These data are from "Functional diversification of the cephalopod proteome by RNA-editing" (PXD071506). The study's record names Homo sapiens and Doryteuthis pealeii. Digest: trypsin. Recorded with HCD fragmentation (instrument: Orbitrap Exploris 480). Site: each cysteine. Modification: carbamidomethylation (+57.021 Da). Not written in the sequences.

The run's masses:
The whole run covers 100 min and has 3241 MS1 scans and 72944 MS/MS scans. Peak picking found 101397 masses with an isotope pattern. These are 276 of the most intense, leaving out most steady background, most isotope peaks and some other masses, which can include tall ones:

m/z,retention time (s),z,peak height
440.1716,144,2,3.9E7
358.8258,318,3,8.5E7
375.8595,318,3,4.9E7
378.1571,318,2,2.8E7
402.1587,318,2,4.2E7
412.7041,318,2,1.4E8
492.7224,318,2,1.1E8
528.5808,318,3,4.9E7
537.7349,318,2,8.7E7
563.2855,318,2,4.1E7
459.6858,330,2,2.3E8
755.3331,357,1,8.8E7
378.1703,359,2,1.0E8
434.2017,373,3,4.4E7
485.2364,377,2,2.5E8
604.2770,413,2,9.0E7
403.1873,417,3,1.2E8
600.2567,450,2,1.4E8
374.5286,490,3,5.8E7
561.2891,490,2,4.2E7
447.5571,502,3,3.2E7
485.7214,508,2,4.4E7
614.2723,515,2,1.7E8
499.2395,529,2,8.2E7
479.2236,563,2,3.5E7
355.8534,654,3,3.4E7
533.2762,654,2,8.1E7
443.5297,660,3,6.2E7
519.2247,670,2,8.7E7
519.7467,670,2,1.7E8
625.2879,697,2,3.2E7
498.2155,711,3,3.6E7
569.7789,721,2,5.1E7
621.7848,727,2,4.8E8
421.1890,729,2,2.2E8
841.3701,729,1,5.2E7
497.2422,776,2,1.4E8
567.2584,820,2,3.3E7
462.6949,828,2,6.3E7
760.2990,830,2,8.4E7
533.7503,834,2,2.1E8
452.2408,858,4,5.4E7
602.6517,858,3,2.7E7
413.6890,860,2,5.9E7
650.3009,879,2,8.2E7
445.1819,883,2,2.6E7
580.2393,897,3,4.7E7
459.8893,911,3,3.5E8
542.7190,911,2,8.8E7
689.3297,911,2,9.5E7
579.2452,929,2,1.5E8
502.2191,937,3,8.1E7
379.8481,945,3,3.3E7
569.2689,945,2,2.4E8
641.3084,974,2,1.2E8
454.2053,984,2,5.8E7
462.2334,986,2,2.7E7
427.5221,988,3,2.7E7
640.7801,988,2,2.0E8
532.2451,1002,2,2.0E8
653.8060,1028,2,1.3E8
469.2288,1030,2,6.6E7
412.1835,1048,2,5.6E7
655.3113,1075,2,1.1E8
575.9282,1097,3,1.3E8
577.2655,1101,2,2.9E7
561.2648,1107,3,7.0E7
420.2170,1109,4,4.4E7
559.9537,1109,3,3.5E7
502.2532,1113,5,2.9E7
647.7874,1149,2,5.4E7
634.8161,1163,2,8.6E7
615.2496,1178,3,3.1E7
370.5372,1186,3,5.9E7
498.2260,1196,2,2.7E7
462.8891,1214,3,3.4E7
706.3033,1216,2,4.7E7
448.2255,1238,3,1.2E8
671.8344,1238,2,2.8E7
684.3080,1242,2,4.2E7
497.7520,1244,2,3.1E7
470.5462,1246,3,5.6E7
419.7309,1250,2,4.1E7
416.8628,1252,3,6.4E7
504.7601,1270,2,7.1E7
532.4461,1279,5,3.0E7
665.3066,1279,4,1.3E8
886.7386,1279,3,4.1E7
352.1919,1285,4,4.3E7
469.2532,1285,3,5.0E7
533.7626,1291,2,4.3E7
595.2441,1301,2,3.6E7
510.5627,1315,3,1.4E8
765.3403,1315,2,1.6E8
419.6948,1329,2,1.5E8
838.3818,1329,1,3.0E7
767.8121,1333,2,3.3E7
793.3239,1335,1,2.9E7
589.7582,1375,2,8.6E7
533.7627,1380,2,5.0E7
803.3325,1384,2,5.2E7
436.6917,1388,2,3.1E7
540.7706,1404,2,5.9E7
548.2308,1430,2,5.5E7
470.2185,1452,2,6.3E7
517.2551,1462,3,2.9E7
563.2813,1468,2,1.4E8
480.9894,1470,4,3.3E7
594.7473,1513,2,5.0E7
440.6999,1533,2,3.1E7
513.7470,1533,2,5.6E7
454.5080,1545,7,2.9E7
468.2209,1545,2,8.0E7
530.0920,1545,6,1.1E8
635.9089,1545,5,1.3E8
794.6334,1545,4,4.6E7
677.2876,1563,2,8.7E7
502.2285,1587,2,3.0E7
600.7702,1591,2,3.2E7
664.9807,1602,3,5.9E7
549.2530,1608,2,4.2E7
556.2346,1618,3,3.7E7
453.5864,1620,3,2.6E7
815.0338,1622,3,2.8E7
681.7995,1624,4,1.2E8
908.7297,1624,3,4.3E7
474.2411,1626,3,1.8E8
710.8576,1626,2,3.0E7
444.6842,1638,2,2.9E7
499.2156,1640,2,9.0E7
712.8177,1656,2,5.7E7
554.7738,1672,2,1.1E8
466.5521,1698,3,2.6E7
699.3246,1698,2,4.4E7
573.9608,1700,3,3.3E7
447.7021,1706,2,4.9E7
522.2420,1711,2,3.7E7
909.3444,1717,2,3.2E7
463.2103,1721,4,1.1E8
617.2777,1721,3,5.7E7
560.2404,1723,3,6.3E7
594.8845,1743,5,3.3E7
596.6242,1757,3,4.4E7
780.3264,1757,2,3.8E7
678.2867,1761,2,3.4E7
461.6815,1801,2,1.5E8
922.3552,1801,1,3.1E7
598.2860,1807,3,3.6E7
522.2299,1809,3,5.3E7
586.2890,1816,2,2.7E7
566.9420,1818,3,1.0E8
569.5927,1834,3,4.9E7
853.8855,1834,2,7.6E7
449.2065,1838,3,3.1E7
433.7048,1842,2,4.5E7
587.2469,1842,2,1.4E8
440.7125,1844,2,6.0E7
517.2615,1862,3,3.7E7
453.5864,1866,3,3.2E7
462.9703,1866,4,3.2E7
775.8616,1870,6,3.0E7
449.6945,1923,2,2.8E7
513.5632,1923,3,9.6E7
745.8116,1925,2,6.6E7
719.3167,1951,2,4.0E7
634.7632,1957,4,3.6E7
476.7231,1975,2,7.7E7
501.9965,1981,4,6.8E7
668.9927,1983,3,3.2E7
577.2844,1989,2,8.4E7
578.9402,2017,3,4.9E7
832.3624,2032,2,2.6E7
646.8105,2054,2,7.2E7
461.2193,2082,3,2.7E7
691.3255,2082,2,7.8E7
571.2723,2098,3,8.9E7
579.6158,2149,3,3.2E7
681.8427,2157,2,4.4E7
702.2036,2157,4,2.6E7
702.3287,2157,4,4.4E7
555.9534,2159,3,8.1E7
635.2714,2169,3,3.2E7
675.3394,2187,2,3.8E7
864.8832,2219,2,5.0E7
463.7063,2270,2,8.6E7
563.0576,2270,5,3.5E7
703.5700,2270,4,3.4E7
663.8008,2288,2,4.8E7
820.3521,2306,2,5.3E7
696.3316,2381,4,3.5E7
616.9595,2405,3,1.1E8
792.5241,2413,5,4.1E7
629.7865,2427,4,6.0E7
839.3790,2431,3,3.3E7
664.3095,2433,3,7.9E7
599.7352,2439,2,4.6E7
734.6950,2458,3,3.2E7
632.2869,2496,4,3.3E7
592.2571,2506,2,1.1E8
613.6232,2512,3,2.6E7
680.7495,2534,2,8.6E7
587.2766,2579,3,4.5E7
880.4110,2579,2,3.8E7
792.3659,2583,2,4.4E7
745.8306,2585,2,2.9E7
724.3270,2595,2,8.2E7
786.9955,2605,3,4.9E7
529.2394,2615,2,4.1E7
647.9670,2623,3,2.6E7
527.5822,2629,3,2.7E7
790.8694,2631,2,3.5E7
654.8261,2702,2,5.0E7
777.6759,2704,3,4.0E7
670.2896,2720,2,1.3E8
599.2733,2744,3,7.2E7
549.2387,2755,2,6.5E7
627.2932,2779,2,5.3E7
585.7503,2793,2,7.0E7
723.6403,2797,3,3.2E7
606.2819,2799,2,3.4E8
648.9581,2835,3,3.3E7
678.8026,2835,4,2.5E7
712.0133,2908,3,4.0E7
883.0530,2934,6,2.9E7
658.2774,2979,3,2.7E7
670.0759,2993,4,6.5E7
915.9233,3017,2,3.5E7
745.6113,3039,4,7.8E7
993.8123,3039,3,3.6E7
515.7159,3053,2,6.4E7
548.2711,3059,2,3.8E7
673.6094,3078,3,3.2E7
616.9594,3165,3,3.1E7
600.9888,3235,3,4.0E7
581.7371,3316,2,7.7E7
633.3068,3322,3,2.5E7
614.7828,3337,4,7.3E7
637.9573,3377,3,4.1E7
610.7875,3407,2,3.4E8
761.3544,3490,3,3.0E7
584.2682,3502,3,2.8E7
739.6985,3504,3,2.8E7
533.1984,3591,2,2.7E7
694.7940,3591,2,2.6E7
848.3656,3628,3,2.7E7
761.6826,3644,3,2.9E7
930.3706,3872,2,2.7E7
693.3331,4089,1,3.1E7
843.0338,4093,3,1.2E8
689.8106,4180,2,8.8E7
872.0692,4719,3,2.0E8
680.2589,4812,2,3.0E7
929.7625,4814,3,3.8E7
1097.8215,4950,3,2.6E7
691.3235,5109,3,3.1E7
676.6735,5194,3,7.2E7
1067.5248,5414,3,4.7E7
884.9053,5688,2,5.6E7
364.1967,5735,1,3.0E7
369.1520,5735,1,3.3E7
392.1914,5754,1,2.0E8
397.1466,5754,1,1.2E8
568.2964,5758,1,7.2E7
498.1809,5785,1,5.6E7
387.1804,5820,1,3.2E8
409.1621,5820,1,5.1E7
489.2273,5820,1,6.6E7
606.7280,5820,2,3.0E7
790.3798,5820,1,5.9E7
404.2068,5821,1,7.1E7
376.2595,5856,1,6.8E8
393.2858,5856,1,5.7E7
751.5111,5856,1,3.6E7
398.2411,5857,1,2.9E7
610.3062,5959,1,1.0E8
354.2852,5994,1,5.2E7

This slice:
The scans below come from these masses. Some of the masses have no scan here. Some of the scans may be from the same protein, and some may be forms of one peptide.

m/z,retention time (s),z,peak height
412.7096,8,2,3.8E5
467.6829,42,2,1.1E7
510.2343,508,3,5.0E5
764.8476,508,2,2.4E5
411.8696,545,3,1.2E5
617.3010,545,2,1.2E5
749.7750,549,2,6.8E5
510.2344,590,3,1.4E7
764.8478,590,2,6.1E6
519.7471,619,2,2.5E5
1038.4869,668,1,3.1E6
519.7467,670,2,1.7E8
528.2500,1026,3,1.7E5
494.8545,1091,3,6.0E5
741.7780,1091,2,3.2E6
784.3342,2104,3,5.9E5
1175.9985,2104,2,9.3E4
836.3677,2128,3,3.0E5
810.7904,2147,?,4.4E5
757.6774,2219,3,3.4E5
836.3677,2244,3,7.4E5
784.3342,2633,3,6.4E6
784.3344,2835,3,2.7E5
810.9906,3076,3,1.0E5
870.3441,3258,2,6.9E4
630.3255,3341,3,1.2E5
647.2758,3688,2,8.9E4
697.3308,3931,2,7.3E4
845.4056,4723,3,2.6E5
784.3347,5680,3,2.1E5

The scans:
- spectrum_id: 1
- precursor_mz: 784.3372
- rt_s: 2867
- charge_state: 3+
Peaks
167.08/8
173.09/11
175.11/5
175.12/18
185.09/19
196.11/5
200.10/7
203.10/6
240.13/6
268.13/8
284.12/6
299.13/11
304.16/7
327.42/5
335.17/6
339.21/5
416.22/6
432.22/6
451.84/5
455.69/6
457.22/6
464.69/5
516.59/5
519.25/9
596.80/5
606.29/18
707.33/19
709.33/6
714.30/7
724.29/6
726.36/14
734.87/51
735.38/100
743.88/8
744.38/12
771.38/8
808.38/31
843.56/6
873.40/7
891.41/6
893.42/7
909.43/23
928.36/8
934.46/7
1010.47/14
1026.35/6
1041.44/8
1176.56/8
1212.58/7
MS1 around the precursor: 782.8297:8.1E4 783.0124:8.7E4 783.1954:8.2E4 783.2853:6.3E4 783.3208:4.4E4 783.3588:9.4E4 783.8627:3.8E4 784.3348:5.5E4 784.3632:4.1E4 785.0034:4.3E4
Suggested sequence: TAGS[Phospho]PGSSDEGITTTTTTSSQER
Confidence: likely
Alternative assignments: TAGSPGS[Phospho]SDEGITTTTTTSSQER [long shot]; TAGSPGSS[Phospho]DEGITTTTTTSSQER [long shot]
Localization is not certain.
From: Neurofilament protein (NF220, Q25388, Doryteuthis pealeii)
Identified fragments, taking the likeliest candidate: 173.09 -> b2 | 175.12 -> y1 | 299.13 -> b4-98 | 304.16 -> y2 | 432.22 -> y3 | 519.25 -> y4 | 606.29 -> y5 | 707.33 -> y6 | 808.38 -> y7 | 891.41 -> y8-18 | 909.43 -> y8 | 928.36 -> b11-98 | 1010.47 -> y9 | 1026.35 -> b11 | 1041.44 -> b12-98 | 1212.58 -> y11

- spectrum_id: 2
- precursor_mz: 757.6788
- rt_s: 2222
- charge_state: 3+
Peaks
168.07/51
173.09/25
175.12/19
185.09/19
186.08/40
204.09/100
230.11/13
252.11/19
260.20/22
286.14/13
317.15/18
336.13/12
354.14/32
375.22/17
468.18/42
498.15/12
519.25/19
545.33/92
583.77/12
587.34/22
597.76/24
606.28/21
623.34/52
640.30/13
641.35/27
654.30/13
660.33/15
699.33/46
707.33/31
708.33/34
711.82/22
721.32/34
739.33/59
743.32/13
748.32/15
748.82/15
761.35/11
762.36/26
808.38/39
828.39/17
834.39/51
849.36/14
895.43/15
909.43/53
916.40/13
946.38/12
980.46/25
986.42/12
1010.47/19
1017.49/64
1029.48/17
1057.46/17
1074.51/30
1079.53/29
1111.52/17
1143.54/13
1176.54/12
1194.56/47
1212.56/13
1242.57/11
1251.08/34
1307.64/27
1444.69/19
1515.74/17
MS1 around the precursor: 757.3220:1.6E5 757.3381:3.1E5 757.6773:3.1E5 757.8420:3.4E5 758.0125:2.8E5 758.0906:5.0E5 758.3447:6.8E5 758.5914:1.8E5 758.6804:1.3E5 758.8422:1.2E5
Suggested sequence: TAGSPGSSDEGITTTTTTSSQER
Confidence: near certain
From: Neurofilament protein (NF220, Q25388, Doryteuthis pealeii)
Identified fragments: 173.09 -> b2 | 175.12 -> y1 | 230.11 -> b3 | 317.15 -> b4 | 519.25 -> y4 | 606.28 -> y5 | 707.33 -> y6 | 808.38 -> y7 | 909.43 -> y8 | 946.38 -> b11 | 1010.47 -> y9 | 1111.52 -> y10 | 1194.56 -> y11-18 | 1212.56 -> y11 | 1307.64 -> y12-18

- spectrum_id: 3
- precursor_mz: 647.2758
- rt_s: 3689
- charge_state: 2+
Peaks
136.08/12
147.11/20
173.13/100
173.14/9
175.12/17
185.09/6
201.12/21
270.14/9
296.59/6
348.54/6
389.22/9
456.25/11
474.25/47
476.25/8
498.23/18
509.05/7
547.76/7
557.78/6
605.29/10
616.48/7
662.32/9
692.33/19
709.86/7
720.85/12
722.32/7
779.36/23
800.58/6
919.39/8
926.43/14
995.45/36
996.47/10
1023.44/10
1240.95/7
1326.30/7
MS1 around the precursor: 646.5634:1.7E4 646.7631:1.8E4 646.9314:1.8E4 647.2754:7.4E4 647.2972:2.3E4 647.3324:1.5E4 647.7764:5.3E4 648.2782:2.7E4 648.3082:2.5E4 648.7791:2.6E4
Suggested sequence: TVS[Phospho]FSSMPTEK
Confidence: near certain
From: Inactive phospholipase C-like protein 2 (PLCL2, Q9UPR0, Homo sapiens)
Identified fragments: 147.11 -> y1 | 173.13 -> a2 | 201.12 -> b2 | 270.14 -> b3-98 | 456.25 -> y4-18 | 474.25 -> y4 | 498.23 -> y9-98^2 | 547.76 -> y10-98^2 | 605.29 -> y5 | 692.33 -> y6 | 722.32 -> b7-98 | 779.36 -> y7 | 926.43 -> y8 | 995.45 -> y9-98

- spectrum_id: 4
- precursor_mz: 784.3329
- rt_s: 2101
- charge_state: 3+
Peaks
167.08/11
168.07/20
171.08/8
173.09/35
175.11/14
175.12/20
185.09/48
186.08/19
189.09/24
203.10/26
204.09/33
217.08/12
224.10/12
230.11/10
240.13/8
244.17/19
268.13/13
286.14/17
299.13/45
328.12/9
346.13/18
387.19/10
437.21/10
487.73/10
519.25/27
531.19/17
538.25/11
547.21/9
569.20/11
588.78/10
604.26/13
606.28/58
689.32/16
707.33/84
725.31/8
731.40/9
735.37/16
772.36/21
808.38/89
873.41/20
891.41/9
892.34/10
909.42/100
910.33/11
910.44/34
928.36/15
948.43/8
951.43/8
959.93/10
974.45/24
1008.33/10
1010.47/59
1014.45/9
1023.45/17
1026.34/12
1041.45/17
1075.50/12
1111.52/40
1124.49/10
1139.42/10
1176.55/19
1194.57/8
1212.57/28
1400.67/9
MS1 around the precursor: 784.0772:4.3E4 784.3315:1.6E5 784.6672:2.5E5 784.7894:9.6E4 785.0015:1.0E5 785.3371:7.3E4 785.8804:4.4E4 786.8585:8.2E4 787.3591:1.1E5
Against scan 2, this peptide measures about 79.96 Da heavier. The peaks in common include scan 2's y4, y5, y6, y7, y8, y9, y10 and y11. Shifted by that mass: that scan's b11 to 1026.34.
Suggested sequence: TAGS[Phospho]PGSSDEGITTTTTTSSQER
Confidence: very likely
Alternative assignments: TAGSPGS[Phospho]SDEGITTTTTTSSQER [long shot]; TAGSPGSS[Phospho]DEGITTTTTTSSQER [long shot]
Localization is not certain.
From: Neurofilament protein (NF220, Q25388, Doryteuthis pealeii)
Identified fragments, taking the likeliest candidate: 171.08 -> int. TS-18 | 173.09 -> b2 | 175.11 -> int. TT-28 | 175.12 -> y1 | 185.09 -> int. TT-18 | 189.09 -> int. TS | 203.10 -> int. TT | 230.11 -> b3 | 299.13 -> b4-98 | 519.25 -> y4 | 606.28 -> y5 | 689.32 -> y6-18 | 707.33 -> y6 | 808.38 -> y7 | 891.41 -> y8-18 | 909.42 -> y8 | 928.36 -> b11-98 | 1008.33 -> b11-18 | 1010.47 -> y9 | 1026.34 -> b11 | 1041.45 -> b12-98 | 1111.52 -> y10 | 1139.42 -> b12 | 1212.57 -> y11

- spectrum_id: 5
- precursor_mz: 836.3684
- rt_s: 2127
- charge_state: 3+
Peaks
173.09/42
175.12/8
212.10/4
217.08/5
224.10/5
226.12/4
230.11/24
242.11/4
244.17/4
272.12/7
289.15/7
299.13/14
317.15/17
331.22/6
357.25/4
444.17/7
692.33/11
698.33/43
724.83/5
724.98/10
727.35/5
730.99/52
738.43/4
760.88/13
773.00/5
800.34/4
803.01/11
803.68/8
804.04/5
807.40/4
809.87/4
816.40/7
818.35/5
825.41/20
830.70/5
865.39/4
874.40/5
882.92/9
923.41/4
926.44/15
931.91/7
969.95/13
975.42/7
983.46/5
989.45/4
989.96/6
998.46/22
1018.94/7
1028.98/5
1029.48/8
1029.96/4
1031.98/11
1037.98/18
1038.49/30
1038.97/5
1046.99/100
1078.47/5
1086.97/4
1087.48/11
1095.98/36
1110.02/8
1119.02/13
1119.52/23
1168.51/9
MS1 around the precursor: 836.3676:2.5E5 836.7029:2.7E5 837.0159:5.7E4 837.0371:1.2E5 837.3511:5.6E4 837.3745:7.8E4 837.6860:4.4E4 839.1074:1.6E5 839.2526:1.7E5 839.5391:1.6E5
Suggested sequence: TAGSPGSSDEGITTTTTTSS[Phospho]QERR
Confidence: long shot
Alternative assignments: TAGSPGSSDEGITTTTTTS[Phospho]SQERR [long shot]; TAGSPGSSDEGITTTTTT[Phospho]SSQERR [long shot]; TAGSPGSSDEGITTTTT[Phospho]TSSQERR [long shot]
Localization is not certain.
From: Neurofilament protein (NF220, Q25388, Doryteuthis pealeii), if the peptide is right
Identified fragments, taking the likeliest candidate: 173.09 -> b2 | 175.12 -> y1 | 212.10 -> b3-18 | 224.10 -> int. GSP-18 | 230.11 -> b3 | 242.11 -> int. GSP | 289.15 -> a4 | 299.13 -> b4-18 | 317.15 -> b4 | 331.22 -> y2 | 444.17 -> int. PGSSD | 724.83 -> y12^2 | 760.88 -> y14-98^2 | 809.87 -> y14^2 | 825.41 -> y15-98^2 | 865.39 -> y15-18^2 | 874.40 -> y15^2 | 882.92 -> y16-98^2 | 926.44 -> y17-98^2 | 931.91 -> y16^2 | 969.95 -> y18-98^2 | 975.42 -> y17^2 | 998.46 -> y19-98^2 | 1018.94 -> y18^2 | 1046.99 -> y20-98^2 | 1086.97 -> y20-18^2 | 1095.98 -> y20^2 | 1119.02 -> y22-98^2 | 1119.52 -> y22-98^2 isotope

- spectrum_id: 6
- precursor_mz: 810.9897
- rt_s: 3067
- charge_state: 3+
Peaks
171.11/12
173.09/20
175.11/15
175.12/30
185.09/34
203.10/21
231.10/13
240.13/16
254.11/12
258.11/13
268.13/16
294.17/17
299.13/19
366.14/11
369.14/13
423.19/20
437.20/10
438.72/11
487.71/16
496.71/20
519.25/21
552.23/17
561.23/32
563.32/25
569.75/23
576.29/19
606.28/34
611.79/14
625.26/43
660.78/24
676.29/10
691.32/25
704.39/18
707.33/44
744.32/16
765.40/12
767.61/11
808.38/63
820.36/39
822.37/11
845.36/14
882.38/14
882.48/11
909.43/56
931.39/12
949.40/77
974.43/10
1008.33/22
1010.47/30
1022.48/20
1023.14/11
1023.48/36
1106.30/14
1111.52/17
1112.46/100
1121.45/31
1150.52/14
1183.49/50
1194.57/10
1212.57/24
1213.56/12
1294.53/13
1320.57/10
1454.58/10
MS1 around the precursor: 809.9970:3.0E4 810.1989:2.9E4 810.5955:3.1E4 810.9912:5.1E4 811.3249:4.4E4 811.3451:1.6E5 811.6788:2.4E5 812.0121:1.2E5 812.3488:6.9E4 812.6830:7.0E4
Suggested sequence: TAGS[Phospho]PGS[Phospho]SDEGITTTTTTSSQER
Confidence: toss-up
Alternative assignments: TAGS[Phospho]PGSS[Phospho]DEGITTTTTTSSQER [toss-up]
Localization is not certain.
From: Neurofilament protein (NF220, Q25388, Doryteuthis pealeii)
Identified fragments, taking the likeliest candidate: 173.09 -> b2 | 175.12 -> y1 | 299.13 -> b4-98 | 519.25 -> y4 | 606.28 -> y5 | 707.33 -> y6 | 808.38 -> y7 | 909.43 -> y8 | 1008.33 -> b11-98 | 1010.47 -> y9 | 1106.30 -> b11 | 1111.52 -> y10 | 1212.57 -> y11

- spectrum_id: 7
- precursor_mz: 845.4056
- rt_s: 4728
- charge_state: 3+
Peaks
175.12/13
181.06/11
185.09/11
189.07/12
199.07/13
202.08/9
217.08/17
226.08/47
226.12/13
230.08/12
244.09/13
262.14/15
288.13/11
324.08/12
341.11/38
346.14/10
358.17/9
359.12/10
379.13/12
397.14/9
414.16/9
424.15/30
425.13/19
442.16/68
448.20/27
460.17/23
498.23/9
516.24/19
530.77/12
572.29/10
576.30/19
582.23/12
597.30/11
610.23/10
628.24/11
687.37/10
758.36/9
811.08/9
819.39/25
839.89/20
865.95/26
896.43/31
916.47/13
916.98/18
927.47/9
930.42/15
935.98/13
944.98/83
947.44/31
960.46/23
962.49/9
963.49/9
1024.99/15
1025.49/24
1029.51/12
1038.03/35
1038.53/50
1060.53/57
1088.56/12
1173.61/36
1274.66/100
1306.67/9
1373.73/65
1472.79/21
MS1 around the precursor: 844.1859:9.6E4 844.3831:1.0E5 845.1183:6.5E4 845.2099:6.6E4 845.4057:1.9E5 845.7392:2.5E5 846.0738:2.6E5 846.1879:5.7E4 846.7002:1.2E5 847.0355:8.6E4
Suggested sequence: ENDTWGTGSNVVTILQNEKGEDK
Confidence: near certain
From: 70 kDa neurofilament protein (Q01241, Doryteuthis pealeii)
Identified fragments: 199.07 -> int. DT-18 | 202.08 -> int. SN | 217.08 -> int. DT | 226.08 -> b2-18 | 230.08 -> int. ND | 244.09 -> b2 | 262.14 -> y2 | 288.13 -> int. TW | 341.11 -> b3-18 | 358.17 -> int. GSNV | 359.12 -> b3 | 442.16 -> b4-18 | 448.20 -> y4 | 460.17 -> b4 | 530.77 -> y9^2 | 576.30 -> y5 | 628.24 -> b5-18 | 687.37 -> y12^2 | 819.39 -> y7 | 865.95 -> y16^2 | 916.47 -> y17^2 | 916.98 -> y17^2 isotope | 930.42 -> y8-17 | 935.98 -> y18-18^2 | 944.98 -> y18^2 | 947.44 -> y8 | 1029.51 -> y19-17^2 | 1038.03 -> y19^2 | 1038.53 -> y19^2 isotope | 1060.53 -> y9 | 1088.56 -> y20^2 | 1173.61 -> y10 | 1274.66 -> y11 | 1373.73 -> y12 | 1472.79 -> y13

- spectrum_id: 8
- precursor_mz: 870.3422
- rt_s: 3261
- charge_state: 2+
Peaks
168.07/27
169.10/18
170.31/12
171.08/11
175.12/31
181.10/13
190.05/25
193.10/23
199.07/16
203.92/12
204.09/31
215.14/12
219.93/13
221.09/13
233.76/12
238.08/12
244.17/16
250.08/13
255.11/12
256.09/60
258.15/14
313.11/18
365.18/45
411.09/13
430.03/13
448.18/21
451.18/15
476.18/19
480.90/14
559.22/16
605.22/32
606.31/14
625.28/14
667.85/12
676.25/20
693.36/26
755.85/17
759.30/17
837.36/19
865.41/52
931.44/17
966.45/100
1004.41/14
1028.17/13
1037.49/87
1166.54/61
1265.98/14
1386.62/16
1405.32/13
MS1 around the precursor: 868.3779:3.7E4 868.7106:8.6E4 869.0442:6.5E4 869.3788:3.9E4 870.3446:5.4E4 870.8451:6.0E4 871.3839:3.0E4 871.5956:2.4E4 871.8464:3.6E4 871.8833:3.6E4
Suggested sequence: S[Phospho]EGGYEATGDSQISMK
Confidence: near certain
From: 70 kDa neurofilament protein (Q01241, Doryteuthis pealeii)
Identified fragments: 193.10 -> int. GY-28 | 199.07 -> b2-98 | 221.09 -> int. GY | 256.09 -> b3-98 | 313.11 -> b4-98 | 365.18 -> y3 | 411.09 -> b4 | 476.18 -> b5-98 | 605.22 -> b6-98 | 676.25 -> b7-98 | 693.36 -> y6 | 865.41 -> y8 | 966.45 -> y9 | 1037.49 -> y10 | 1166.54 -> y11 | 1386.62 -> y13

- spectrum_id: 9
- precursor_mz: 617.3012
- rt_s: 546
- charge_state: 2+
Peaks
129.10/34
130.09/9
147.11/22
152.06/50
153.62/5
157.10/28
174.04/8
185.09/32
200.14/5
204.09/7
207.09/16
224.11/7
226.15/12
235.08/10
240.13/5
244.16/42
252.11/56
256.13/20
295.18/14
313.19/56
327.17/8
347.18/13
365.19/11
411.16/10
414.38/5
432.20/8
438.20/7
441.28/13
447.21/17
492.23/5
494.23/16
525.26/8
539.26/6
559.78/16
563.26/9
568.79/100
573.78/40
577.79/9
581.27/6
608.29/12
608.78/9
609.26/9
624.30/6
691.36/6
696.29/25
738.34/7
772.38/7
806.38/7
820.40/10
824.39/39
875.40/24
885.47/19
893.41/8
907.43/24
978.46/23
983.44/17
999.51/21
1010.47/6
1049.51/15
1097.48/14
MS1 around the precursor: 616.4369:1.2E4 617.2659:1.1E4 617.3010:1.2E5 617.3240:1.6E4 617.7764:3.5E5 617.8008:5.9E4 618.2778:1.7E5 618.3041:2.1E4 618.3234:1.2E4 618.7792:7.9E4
Suggested sequence: SPAASEKAESEK
Confidence: near certain
From: Neurofilament protein (NF220, Q25388, Doryteuthis pealeii)
Identified fragments: 129.10 -> y1-18 | 130.09 -> y1-17 | 147.11 -> y1 | 157.10 -> a2 | 185.09 -> b2 | 240.13 -> int. PAA | 256.13 -> b3 | 327.17 -> b4 | 492.23 -> y4 | 525.26 -> y10^2 | 563.26 -> y5 | 573.78 -> y11^2 | 608.29 -> precursor-18^2 | 608.78 -> precursor-17^2 | 691.36 -> y6 | 820.40 -> y7 | 907.43 -> y8 | 978.46 -> y9 | 1049.51 -> y10

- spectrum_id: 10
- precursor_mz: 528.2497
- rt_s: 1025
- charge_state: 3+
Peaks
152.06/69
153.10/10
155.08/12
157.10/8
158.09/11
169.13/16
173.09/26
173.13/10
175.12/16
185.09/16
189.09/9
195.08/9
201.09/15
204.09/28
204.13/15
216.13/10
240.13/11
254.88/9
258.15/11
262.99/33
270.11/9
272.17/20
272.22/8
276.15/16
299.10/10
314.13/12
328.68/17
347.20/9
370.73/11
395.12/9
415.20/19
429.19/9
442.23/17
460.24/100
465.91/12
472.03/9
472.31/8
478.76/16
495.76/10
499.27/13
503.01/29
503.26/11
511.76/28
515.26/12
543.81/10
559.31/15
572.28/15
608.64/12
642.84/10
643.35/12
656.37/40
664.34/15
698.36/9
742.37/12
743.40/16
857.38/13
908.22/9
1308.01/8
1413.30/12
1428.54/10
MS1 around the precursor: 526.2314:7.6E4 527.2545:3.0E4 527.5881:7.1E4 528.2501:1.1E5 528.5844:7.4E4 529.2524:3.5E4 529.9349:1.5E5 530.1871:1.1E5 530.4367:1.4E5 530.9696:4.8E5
Suggested sequence: AES[Phospho]EKSKSPVPSEK
Confidence: likely
Alternative assignments: AESEKS[Phospho]KSPVPSEK [long shot]
Localization is not certain.
From: Neurofilament protein (NF220, Q25388, Doryteuthis pealeii)
Identified fragments, taking the likeliest candidate: 173.09 -> a2 | 201.09 -> b2 | 258.15 -> y2-18 | 270.11 -> b3-98 | 276.15 -> y2 | 314.13 -> int. PSE | 328.68 -> y6^2 | 415.20 -> b8-98^2 | 442.23 -> y4-18 | 460.24 -> y4 | 543.81 -> y10^2 | 559.31 -> y5 | 642.84 -> y12-98^2 | 656.37 -> y6 | 742.37 -> b7-98 | 743.40 -> y7

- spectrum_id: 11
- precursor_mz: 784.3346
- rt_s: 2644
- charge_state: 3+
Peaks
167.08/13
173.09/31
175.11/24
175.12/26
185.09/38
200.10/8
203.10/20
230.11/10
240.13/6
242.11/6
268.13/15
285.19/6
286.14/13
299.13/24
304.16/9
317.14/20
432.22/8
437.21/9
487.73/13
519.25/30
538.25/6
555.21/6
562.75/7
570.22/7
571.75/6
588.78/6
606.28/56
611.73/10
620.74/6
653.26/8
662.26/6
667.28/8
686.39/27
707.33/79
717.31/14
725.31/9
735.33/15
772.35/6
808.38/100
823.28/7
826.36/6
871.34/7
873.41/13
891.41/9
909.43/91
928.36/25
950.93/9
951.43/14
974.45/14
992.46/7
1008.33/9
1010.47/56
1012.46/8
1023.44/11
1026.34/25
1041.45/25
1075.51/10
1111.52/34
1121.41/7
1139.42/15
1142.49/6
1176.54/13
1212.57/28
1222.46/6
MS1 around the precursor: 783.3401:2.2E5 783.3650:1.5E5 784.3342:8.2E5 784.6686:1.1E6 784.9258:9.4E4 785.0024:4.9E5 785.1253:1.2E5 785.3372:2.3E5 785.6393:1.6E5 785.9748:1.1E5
Suggested sequence: TAGSPGS[Phospho]SDEGITTTTTTSSQER
Confidence: toss-up
Alternative assignments: TAGSPGSS[Phospho]DEGITTTTTTSSQER [toss-up]; TAGS[Phospho]PGSSDEGITTTTTTSSQER [long shot]
Localization is not certain.
From: Neurofilament protein (NF220, Q25388, Doryteuthis pealeii)
Identified fragments, taking the likeliest candidate: 167.08 -> int. SP-18 | 173.09 -> b2 | 175.11 -> int. TT-28 | 175.12 -> y1 | 185.09 -> int. SP | 203.10 -> int. TT | 230.11 -> b3 | 242.11 -> int. GSP | 299.13 -> b4-18 | 304.16 -> y2 | 317.14 -> b4 | 432.22 -> y3 | 519.25 -> y4 | 606.28 -> y5 | 707.33 -> y6 | 808.38 -> y7 | 871.34 -> b10-98 | 891.41 -> y8-18 | 909.43 -> y8 | 928.36 -> b11-98 | 992.46 -> y9-18 | 1008.33 -> b11-18 | 1010.47 -> y9 | 1012.46 -> y20-98^2 | 1026.34 -> b11 | 1041.45 -> b12-98 | 1111.52 -> y10 | 1121.41 -> b12-18 | 1139.42 -> b12 | 1142.49 -> b13-98 | 1212.57 -> y11 | 1222.46 -> b13-18

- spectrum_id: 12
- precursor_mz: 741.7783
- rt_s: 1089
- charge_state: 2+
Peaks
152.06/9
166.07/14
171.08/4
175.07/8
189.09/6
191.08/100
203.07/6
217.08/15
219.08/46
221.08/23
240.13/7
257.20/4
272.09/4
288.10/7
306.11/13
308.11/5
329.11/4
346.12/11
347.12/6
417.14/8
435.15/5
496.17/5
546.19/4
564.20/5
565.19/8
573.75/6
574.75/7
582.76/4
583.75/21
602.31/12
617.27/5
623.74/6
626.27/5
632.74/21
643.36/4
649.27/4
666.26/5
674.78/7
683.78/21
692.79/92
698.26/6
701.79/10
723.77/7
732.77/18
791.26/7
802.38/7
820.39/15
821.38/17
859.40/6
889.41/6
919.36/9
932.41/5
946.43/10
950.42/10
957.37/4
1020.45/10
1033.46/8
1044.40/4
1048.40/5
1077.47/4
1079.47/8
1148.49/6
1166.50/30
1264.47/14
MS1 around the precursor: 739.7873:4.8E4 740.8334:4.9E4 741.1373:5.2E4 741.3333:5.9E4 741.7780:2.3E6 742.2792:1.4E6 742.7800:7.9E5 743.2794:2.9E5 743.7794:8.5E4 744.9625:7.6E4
Suggested sequence: SMSEEKKS[Phospho]MGSSD
Confidence: near certain
From: Neurofilament protein (NF220, Q25388, Doryteuthis pealeii)
Identified fragments: 175.07 -> int. SS | 189.09 -> int. SE-28 | 191.08 -> a2 | 203.07 -> y2-18 | 217.08 -> int. SE | 219.08 -> b2 | 221.08 -> y2 | 257.20 -> int. KK | 288.10 -> b3-18 | 306.11 -> b3 | 308.11 -> y3 | 346.12 -> int. SEE | 347.12 -> y4-18 | 417.14 -> b4-18 | 435.15 -> b4 | 496.17 -> y5 | 546.19 -> b5-18 | 564.20 -> b5 | 565.19 -> y6-98 | 582.76 -> b11-98^2 | 583.75 -> y11-98^2 | 623.74 -> y11-18^2 | 626.27 -> b12-98^2 | 632.74 -> y11^2 | 649.27 -> y12-98^2 | 666.26 -> b12-18^2 | 692.79 -> precursor-98^2 | 698.26 -> y12^2 | 732.77 -> precursor-18^2 | 791.26 -> y7 | 802.38 -> b7-18 | 820.39 -> b7 | 821.38 -> y8-98 | 889.41 -> b8-98 | 919.36 -> y8 | 950.42 -> y9-98 | 1020.45 -> b9-98 | 1048.40 -> y9 | 1077.47 -> b10-98 | 1079.47 -> y10-98 | 1166.50 -> y11-98 | 1264.47 -> y11

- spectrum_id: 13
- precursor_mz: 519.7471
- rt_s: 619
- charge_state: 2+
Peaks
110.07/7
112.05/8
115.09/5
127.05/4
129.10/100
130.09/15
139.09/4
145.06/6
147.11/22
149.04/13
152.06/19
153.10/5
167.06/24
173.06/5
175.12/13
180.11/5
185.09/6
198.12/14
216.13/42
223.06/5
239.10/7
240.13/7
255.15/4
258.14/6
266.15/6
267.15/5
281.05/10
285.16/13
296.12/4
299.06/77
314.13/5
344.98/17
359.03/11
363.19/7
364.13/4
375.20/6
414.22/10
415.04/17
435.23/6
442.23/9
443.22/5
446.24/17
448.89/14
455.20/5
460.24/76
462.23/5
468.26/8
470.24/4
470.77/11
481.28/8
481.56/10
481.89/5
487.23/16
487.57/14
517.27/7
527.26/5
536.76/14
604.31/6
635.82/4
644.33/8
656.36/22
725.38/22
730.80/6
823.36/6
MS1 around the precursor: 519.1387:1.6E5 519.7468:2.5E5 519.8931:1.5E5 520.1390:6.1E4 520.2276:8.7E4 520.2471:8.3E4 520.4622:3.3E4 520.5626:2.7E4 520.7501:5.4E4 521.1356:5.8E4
Suggested sequence: SKS[Phospho]PVPSEK
Confidence: very likely
From: Neurofilament protein (NF220, Q25388, Doryteuthis pealeii)
Identified fragments: 129.10 -> y1-18 | 130.09 -> y1-17 | 147.11 -> y1 | 198.12 -> b2-18 | 216.13 -> b2 | 258.14 -> y2-18 | 285.16 -> b3-98 | 296.12 -> int. PSE-18 | 314.13 -> int. PSE | 363.19 -> y3 | 364.13 -> int. S[Phospho]PV | 442.23 -> y4-18 | 460.24 -> y4 | 481.28 -> b5-98 | 656.36 -> y6 | 725.38 -> y7-98 | 823.36 -> y7

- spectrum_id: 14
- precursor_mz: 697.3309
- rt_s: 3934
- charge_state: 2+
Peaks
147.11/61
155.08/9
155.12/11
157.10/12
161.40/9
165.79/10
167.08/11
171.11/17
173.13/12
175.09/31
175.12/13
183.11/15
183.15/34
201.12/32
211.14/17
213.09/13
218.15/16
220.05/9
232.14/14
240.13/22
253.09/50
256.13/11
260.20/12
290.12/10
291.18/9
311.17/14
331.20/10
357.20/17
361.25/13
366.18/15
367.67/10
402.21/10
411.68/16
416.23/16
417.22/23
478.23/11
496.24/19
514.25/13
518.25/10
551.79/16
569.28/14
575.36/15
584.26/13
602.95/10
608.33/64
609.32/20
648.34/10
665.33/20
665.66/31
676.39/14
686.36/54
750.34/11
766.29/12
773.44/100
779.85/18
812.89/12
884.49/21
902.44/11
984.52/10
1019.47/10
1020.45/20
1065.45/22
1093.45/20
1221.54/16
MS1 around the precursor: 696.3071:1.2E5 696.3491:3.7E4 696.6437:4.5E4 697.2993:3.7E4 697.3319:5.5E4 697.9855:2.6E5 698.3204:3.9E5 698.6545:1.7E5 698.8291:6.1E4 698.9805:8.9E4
Suggested sequence: not identified

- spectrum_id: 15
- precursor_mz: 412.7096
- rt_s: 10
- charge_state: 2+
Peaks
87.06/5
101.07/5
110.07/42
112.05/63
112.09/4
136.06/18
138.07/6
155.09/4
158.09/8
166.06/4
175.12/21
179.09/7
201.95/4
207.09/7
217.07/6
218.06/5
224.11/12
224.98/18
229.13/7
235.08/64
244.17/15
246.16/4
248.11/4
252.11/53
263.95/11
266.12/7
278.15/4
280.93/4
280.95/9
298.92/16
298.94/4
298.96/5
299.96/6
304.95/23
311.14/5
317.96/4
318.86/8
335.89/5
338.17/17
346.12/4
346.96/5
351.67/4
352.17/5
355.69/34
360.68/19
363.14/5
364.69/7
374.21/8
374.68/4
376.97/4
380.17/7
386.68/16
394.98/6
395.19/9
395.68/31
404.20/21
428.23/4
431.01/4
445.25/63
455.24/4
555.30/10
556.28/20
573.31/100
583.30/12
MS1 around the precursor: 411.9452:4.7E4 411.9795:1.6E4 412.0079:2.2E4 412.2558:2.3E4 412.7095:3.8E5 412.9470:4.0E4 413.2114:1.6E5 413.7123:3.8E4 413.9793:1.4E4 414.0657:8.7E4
Suggested sequence: NHQAQAR
Confidence: near certain
From: 70 kDa neurofilament protein (Q01241, Doryteuthis pealeii)
Identified fragments: 87.06 -> a1 | 101.07 -> imm Q | 110.07 -> imm H | 112.09 -> imm R-17 | 158.09 -> y1-17 | 175.12 -> y1 | 224.11 -> a2 | 229.13 -> y2-17 | 235.08 -> b2-17 | 246.16 -> y2 | 252.11 -> b2 | 266.12 -> int. HQ | 355.69 -> y6^2 | 363.14 -> b3-17 | 374.21 -> y3 | 380.17 -> b3 | 404.20 -> precursor-17^2 | 428.23 -> y4-17 | 445.25 -> y4 | 556.28 -> y5-17 | 573.31 -> y5

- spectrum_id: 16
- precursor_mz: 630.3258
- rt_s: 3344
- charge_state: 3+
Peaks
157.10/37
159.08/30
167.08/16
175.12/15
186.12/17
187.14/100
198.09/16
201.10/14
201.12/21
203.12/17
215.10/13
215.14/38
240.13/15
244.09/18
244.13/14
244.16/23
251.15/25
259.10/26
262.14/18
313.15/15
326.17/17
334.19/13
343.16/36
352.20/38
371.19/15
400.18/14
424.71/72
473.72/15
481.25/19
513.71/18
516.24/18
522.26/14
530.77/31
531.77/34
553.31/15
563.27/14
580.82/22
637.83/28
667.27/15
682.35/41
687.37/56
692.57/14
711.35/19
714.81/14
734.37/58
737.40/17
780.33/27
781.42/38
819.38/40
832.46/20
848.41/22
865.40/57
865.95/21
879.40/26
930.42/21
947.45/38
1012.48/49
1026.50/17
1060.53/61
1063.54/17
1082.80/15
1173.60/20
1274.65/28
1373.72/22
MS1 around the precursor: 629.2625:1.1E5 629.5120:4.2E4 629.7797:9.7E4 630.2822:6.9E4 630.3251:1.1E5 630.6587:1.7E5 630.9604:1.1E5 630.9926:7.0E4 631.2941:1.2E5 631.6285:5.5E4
Compared with scan 7, this peptide measures about 645.24 Da lighter. Shared peaks include scan 7's y8, y9, y9^2, y10, y11, y12, y12^2 and y16^2.
Suggested sequence: GTGSNVVTILQNEKGEDK
Confidence: very likely
From: 70 kDa neurofilament protein (Q01241, Doryteuthis pealeii)
Identified fragments: 159.08 -> b2 | 198.09 -> b3-18 | 244.13 -> y2-18 | 259.10 -> int. GSN | 262.14 -> y2 | 516.24 -> b6 | 530.77 -> y9^2 | 637.83 -> y11^2 | 687.37 -> y12^2 | 819.38 -> y7 | 865.95 -> y16^2 | 930.42 -> y8-17 | 947.45 -> y8 | 1060.53 -> y9 | 1173.60 -> y10 | 1274.65 -> y11 | 1373.72 -> y12

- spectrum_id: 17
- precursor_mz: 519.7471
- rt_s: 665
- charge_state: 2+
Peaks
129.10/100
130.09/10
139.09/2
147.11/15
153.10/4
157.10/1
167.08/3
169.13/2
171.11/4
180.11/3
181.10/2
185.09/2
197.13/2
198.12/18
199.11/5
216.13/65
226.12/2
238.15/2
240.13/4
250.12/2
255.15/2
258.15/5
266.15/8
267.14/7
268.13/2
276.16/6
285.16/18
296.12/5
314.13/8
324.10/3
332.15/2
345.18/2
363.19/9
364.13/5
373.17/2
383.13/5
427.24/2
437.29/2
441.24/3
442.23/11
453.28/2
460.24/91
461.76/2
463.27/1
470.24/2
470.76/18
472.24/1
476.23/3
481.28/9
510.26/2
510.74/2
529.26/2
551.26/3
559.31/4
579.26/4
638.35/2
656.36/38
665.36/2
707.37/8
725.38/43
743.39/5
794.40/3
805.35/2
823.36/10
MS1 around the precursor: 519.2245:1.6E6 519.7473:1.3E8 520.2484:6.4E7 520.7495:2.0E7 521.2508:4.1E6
Same precursor as scan 13. The peaks in common include that scan's b2, y1, y3, y4, y6 and y7.
Suggested sequence: SKS[Phospho]PVPSEK
Confidence: near certain
From: Neurofilament protein (NF220, Q25388, Doryteuthis pealeii)
Identified fragments: 129.10 -> y1-18 | 130.09 -> y1-17 | 147.11 -> y1 | 157.10 -> int. PS-28 | 167.08 -> int. PS-18 | 169.13 -> int. PV-28 | 185.09 -> int. PS | 197.13 -> int. PV | 198.12 -> b2-18 | 199.11 -> b2-17 | 216.13 -> b2 | 258.15 -> y2-18 | 276.16 -> y2 | 285.16 -> b3-98 | 296.12 -> int. PSE-18 | 314.13 -> int. PSE | 345.18 -> y3-18 | 363.19 -> y3 | 364.13 -> int. S[Phospho]PV | 373.17 -> b7-18^2 | 383.13 -> b3 | 427.24 -> y8-98^2 | 442.23 -> y4-18 | 460.24 -> y4 | 470.76 -> precursor-98^2 | 476.23 -> y8^2 | 481.28 -> b5-98 | 510.26 -> int. PVPSE | 510.74 -> precursor-18^2 | 551.26 -> a5 | 559.31 -> y5 | 579.26 -> b5 | 638.35 -> y6-18 | 656.36 -> y6 | 665.36 -> b7-98 | 725.38 -> y7-98 | 794.40 -> b8-98 | 805.35 -> y7-18 | 823.36 -> y7

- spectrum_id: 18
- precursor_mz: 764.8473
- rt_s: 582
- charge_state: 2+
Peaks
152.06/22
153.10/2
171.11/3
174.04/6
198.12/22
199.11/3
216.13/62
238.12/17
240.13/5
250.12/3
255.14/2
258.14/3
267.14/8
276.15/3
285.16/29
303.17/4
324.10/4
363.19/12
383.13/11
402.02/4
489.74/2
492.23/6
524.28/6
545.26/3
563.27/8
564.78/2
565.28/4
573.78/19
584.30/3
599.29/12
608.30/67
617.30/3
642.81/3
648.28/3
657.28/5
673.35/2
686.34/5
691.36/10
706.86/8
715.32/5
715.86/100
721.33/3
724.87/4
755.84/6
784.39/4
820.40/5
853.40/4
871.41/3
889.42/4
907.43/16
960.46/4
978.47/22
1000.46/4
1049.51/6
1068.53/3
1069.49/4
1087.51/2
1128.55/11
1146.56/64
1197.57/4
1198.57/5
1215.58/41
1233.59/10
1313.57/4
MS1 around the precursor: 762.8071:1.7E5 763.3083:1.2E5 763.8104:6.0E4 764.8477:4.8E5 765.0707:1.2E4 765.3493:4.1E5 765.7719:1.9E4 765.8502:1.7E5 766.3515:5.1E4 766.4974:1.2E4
Against scan 9, the neutral mass is about 295.09 Da heavier. Recurring here: that scan's y4, y5, y6, y7, y8, y9, y10 and y11^2.
Suggested sequence: SKS[Phospho]PAASEKAESEK
Confidence: near certain
From: Neurofilament protein (NF220, Q25388, Doryteuthis pealeii)
Identified fragments: 198.12 -> b2-18 | 199.11 -> b2-17 | 216.13 -> b2 | 240.13 -> int. PAA | 258.14 -> y2-18 | 276.15 -> y2 | 285.16 -> b3-98 | 363.19 -> y3 | 383.13 -> b3 | 489.74 -> y9^2 | 492.23 -> y4 | 524.28 -> b6-98 | 545.26 -> y5-18 | 563.27 -> y5 | 564.78 -> y11-18^2 | 573.78 -> y11^2 | 584.30 -> int. PAASEK | 608.30 -> y12-98^2 | 642.81 -> b13-98^2 | 648.28 -> y12-18^2 | 657.28 -> y12^2 | 673.35 -> y6-18 | 691.36 -> y6 | 715.86 -> precursor-98^2 | 721.33 -> y13^2 | 755.84 -> precursor-18^2 | 820.40 -> y7 | 889.42 -> y8-18 | 907.43 -> y8 | 960.46 -> y9-18 | 978.47 -> y9 | 1049.51 -> y10 | 1068.53 -> b11-98 | 1128.55 -> y11-18 | 1146.56 -> y11 | 1215.58 -> y12-98 | 1313.57 -> y12

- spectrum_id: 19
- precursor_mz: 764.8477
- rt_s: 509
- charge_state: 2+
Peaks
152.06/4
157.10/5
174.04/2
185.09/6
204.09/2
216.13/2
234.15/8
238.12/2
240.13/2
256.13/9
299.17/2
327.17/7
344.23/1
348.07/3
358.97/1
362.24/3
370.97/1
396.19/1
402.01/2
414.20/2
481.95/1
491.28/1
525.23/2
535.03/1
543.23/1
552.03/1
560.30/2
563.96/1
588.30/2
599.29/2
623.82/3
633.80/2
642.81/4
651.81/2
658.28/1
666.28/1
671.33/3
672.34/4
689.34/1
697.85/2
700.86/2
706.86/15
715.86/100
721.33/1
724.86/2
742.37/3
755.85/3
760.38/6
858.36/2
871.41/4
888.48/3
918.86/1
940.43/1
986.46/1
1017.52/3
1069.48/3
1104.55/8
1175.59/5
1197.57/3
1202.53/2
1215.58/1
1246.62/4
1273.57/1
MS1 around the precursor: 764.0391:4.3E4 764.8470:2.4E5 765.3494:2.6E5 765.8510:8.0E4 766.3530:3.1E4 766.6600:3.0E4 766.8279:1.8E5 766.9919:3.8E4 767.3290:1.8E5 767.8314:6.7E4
Relative to scan 9, the neutral mass is about 295.09 Da heavier. Shared peaks include scan 9's b2, b3 and b4. Moved by the same mass, divided by the ion's charge: that scan's y5 to 858.36 (y7 here), y6 to 986.46 (y8 here), y8 to 1202.53 (y10 here), y9 to 1273.57 (y11 here), y11^2 to 721.33 (y13^2 here).
Suggested sequence: SPAASEKAES[Phospho]EKSK
Confidence: near certain
From: Neurofilament protein (NF220, Q25388, Doryteuthis pealeii)
Identified fragments: 157.10 -> a2 | 185.09 -> b2 | 216.13 -> y2-18 | 234.15 -> y2 | 238.12 -> b3-18 | 240.13 -> int. PAA | 256.13 -> b3 | 299.17 -> a4 | 327.17 -> b4 | 344.23 -> y3-18 | 362.24 -> y3 | 396.19 -> b5-18 | 414.20 -> b5 | 491.28 -> y4 | 525.23 -> b6-18 | 560.30 -> y5-98 | 588.30 -> y11-98^2 | 599.29 -> b12-98^2 | 623.82 -> y12-98^2 | 642.81 -> b13-98^2 | 658.28 -> y5 | 671.33 -> b7 | 672.34 -> y13-98^2 | 689.34 -> y6-98 | 715.86 -> precursor-98^2 | 721.33 -> y13^2 | 742.37 -> b8 | 755.85 -> precursor-18^2 | 760.38 -> y7-98 | 858.36 -> y7 | 871.41 -> b9 | 888.48 -> y8-98 | 940.43 -> b10-98 | 986.46 -> y8 | 1017.52 -> y9-98 | 1069.48 -> b11-98 | 1104.55 -> y10-98 | 1175.59 -> y11-98 | 1197.57 -> b12-98 | 1202.53 -> y10 | 1246.62 -> y12-98 | 1273.57 -> y11

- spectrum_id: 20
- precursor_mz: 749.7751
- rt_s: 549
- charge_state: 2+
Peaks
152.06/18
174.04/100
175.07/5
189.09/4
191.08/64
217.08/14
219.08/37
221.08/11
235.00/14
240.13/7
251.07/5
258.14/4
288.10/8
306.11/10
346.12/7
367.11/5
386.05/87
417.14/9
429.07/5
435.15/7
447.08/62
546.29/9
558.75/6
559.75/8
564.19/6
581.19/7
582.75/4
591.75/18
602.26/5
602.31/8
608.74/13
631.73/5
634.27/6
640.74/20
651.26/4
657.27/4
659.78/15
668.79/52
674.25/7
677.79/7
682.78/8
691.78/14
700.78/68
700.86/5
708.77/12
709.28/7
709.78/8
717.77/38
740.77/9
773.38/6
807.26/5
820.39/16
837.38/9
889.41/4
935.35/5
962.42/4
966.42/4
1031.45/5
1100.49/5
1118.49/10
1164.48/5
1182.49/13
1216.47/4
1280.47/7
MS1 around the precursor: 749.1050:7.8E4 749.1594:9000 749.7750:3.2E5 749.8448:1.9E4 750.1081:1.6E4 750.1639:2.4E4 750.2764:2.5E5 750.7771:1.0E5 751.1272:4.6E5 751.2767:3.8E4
Suggested sequence: SMSEEKKS[Phospho]M[Oxidation]GSSD
Confidence: toss-up
Alternative assignments: SMSEEKKSM[Oxidation]GS[Phospho]SD [toss-up]; SMSEEKKSM[Oxidation]GSS[Phospho]D [long shot]
Localization is not certain.
From: Neurofilament protein (NF220, Q25388, Doryteuthis pealeii)
Identified fragments, taking the likeliest candidate: 191.08 -> a2 | 219.08 -> b2 | 221.08 -> y2 | 288.10 -> b3-18 | 306.11 -> b3 | 346.12 -> int. SEE | 417.14 -> b4-18 | 435.15 -> b4 | 564.19 -> b5 | 581.19 -> y6-98 | 591.75 -> y11-98^2 | 608.74 -> y11-64^2 | 631.73 -> y11-18^2 | 634.27 -> b12-98^2 | 640.74 -> y11^2 | 657.27 -> y12-98^2 | 674.25 -> b12-18^2 | 700.78 -> precursor-98^2 | 709.28 -> y7-98 | 717.77 -> precursor-64^2 | 740.77 -> precursor-18^2 | 807.26 -> y7 | 820.39 -> b7 | 837.38 -> y8-98 | 889.41 -> b8-98 | 935.35 -> y8 | 966.42 -> y9-98 | 1182.49 -> y11-98 | 1216.47 -> y11-64 | 1280.47 -> y11

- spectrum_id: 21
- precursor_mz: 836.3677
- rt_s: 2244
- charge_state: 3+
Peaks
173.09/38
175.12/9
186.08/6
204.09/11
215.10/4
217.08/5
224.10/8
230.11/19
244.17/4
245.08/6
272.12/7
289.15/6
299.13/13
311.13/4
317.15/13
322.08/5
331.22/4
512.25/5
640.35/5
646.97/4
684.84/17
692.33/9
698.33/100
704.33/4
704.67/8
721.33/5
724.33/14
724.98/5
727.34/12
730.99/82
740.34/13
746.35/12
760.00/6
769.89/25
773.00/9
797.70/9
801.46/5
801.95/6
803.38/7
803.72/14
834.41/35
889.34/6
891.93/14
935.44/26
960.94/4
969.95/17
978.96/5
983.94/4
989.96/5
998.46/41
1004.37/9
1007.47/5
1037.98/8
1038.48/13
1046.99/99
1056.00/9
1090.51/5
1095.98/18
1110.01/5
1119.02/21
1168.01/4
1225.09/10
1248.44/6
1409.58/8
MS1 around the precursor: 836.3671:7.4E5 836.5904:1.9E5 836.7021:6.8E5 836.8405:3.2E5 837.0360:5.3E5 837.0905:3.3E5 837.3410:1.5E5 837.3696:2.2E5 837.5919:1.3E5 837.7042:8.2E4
Relative to scan 4, the neutral mass is about 156.10 Da heavier. Shared peaks include that scan's b2, b3 and y1.
Suggested sequence: TAGSPGS[Phospho]SDEGITTTTTTSSQERR
Confidence: very likely
From: Neurofilament protein (NF220, Q25388, Doryteuthis pealeii)
Identified fragments: 173.09 -> b2 | 175.12 -> y1 | 217.08 -> int. DE-28 | 230.11 -> b3 | 245.08 -> int. DE | 289.15 -> a4 | 299.13 -> b4-18 | 317.15 -> b4 | 322.08 -> int. PGS[Phospho] | 331.22 -> y2 | 684.84 -> y12^2 | 760.00 -> y21^3 | 769.89 -> y14^2 | 834.41 -> y15^2 | 891.93 -> y16^2 | 935.44 -> y17^2 | 969.95 -> y18-98^2 | 998.46 -> y19-98^2 | 1046.99 -> y20-98^2 | 1090.51 -> y21-98^2 | 1095.98 -> y20^2 | 1119.02 -> y22-98^2 | 1168.01 -> y22^2

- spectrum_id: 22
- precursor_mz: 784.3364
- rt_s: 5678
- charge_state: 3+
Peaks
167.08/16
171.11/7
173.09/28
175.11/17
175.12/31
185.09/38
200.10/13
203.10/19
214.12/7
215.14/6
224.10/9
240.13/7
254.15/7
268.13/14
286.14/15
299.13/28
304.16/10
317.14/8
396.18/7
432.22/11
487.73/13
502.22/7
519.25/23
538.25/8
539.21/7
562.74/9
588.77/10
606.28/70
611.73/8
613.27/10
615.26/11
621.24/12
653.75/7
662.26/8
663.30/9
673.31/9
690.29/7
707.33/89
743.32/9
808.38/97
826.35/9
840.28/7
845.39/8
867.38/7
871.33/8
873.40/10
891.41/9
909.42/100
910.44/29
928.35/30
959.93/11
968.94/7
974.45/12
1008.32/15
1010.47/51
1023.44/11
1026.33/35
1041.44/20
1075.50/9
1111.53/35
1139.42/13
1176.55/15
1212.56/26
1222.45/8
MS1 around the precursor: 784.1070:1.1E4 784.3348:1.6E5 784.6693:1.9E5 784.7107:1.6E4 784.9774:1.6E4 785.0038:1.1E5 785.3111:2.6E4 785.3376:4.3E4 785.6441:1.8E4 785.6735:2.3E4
Suggested sequence: TAGSPGS[Phospho]SDEGITTTTTTSSQER
Confidence: toss-up
Alternative assignments: TAGSPGSS[Phospho]DEGITTTTTTSSQER [toss-up]; TAGS[Phospho]PGSSDEGITTTTTTSSQER [long shot]
Localization is not certain.
From: Neurofilament protein (NF220, Q25388, Doryteuthis pealeii)
Identified fragments, taking the likeliest candidate: 167.08 -> int. SP-18 | 171.11 -> int. GI | 173.09 -> b2 | 175.11 -> int. TT-28 | 175.12 -> y1 | 185.09 -> int. SP | 203.10 -> int. TT | 215.14 -> int. IT | 299.13 -> b4-18 | 304.16 -> y2 | 317.14 -> b4 | 396.18 -> b5-18 | 432.22 -> y3 | 519.25 -> y4 | 606.28 -> y5 | 707.33 -> y6 | 808.38 -> y7 | 840.28 -> b9 | 871.33 -> b10-98 | 891.41 -> y8-18 | 909.42 -> y8 | 928.35 -> b11-98 | 968.94 -> y19-98^2 | 1008.32 -> b11-18 | 1010.47 -> y9 | 1026.33 -> b11 | 1041.44 -> b12-98 | 1111.53 -> y10 | 1139.42 -> b12 | 1212.56 -> y11 | 1222.45 -> b13-18

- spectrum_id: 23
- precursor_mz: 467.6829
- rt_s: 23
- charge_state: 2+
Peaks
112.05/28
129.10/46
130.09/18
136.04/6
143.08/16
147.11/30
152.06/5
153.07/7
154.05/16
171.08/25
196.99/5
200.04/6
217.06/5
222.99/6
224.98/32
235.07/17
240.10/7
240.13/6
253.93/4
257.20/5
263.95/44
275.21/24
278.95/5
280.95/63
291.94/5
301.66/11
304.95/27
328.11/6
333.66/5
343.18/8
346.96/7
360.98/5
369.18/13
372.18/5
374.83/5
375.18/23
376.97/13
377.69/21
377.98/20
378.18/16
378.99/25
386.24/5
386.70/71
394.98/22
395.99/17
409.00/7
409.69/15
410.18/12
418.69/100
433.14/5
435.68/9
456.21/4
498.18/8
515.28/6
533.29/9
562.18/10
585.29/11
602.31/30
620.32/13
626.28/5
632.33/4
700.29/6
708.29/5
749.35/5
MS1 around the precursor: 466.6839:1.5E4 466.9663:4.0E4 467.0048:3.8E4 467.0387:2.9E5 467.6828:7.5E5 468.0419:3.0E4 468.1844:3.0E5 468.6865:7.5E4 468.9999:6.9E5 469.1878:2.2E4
Suggested sequence: SM[Oxidation]S[Phospho]EEKK
Confidence: near certain
From: Neurofilament protein (NF220, Q25388, Doryteuthis pealeii)
Identified fragments: 129.10 -> y1-18 | 130.09 -> y1-17 | 147.11 -> y1 | 171.08 -> b2-64 | 217.06 -> b2-18 | 235.07 -> b2 | 257.20 -> y2-18 | 275.21 -> y2 | 301.66 -> y5-98^2 | 375.18 -> y6-98^2 | 386.24 -> y3-18 | 418.69 -> precursor-98^2 | 433.14 -> b4-98 | 435.68 -> precursor-64^2 | 515.28 -> y4-18 | 533.29 -> y4 | 562.18 -> b5-98 | 602.31 -> y5-98 | 700.29 -> y5 | 749.35 -> y6-98

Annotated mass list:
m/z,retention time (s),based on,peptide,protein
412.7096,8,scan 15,NHQAQAR,70 kDa neurofilament protein (Q01241)
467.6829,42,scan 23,SM[Oxidation]S[Phospho]EEKK,NF220
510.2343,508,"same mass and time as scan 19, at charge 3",SPAASEKAES[Phospho]EKSK,NF220
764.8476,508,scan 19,SPAASEKAES[Phospho]EKSK,NF220
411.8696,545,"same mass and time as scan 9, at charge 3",SPAASEKAESEK,NF220
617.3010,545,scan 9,SPAASEKAESEK,NF220
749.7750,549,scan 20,SMSEEKKS[Phospho]M[Oxidation]GSSD (site uncertain),NF220
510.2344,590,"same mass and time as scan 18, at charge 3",SKS[Phospho]PAASEKAESEK,NF220
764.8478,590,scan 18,SKS[Phospho]PAASEKAESEK,NF220
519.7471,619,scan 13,SKS[Phospho]PVPSEK,NF220
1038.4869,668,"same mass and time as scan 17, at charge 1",SKS[Phospho]PVPSEK,NF220
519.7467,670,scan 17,SKS[Phospho]PVPSEK,NF220
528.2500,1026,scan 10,AES[Phospho]EKSKSPVPSEK (site uncertain),NF220
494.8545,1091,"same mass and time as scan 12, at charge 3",SMSEEKKS[Phospho]MGSSD,NF220
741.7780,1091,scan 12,SMSEEKKS[Phospho]MGSSD,NF220
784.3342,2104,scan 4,TAGS[Phospho]PGSSDEGITTTTTTSSQER (site uncertain),NF220
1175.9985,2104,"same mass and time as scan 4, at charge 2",TAGS[Phospho]PGSSDEGITTTTTTSSQER (site uncertain),NF220
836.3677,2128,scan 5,TAGSPGSSDEGITTTTTTSS[Phospho]QERR (only a guess),"NF220, if the peptide is right"
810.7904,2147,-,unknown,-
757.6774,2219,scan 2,TAGSPGSSDEGITTTTTTSSQER,NF220
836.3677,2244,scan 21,TAGSPGS[Phospho]SDEGITTTTTTSSQERR,NF220
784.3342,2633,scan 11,TAGSPGS[Phospho]SDEGITTTTTTSSQER (site uncertain),NF220
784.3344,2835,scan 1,TAGS[Phospho]PGSSDEGITTTTTTSSQER (site uncertain),NF220
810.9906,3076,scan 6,TAGS[Phospho]PGS[Phospho]SDEGITTTTTTSSQER (site uncertain),NF220
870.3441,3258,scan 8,S[Phospho]EGGYEATGDSQISMK,70 kDa neurofilament protein (Q01241)
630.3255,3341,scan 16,GTGSNVVTILQNEKGEDK,70 kDa neurofilament protein (Q01241)
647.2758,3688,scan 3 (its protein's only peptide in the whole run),TVS[Phospho]FSSMPTEK,PLCL2 (rests on one peptide)
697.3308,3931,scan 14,unknown,-
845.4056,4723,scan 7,ENDTWGTGSNVVTILQNEKGEDK,70 kDa neurofilament protein (Q01241)
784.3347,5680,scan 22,TAGSPGS[Phospho]SDEGITTTTTTSSQER (site uncertain),NF220

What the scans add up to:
- Scans 1, 2, 4, 6, 9, 10, 11, 12, 13, 17, 18, 19, 20, 21, 22 and 23: 9 peptides of Neurofilament protein (NF220, Q25388, Doryteuthis pealeii). These scans cover residues 1137-1159 and 1164-1200 of its 1200 residues. Scan 5 may belong here too.
- Scans 7, 8, 15 and 16: 4 peptides of 70 kDa neurofilament protein (Q01241, Doryteuthis pealeii). These scans cover residues 476-491, 569-575 and 583-605 of its 615 residues.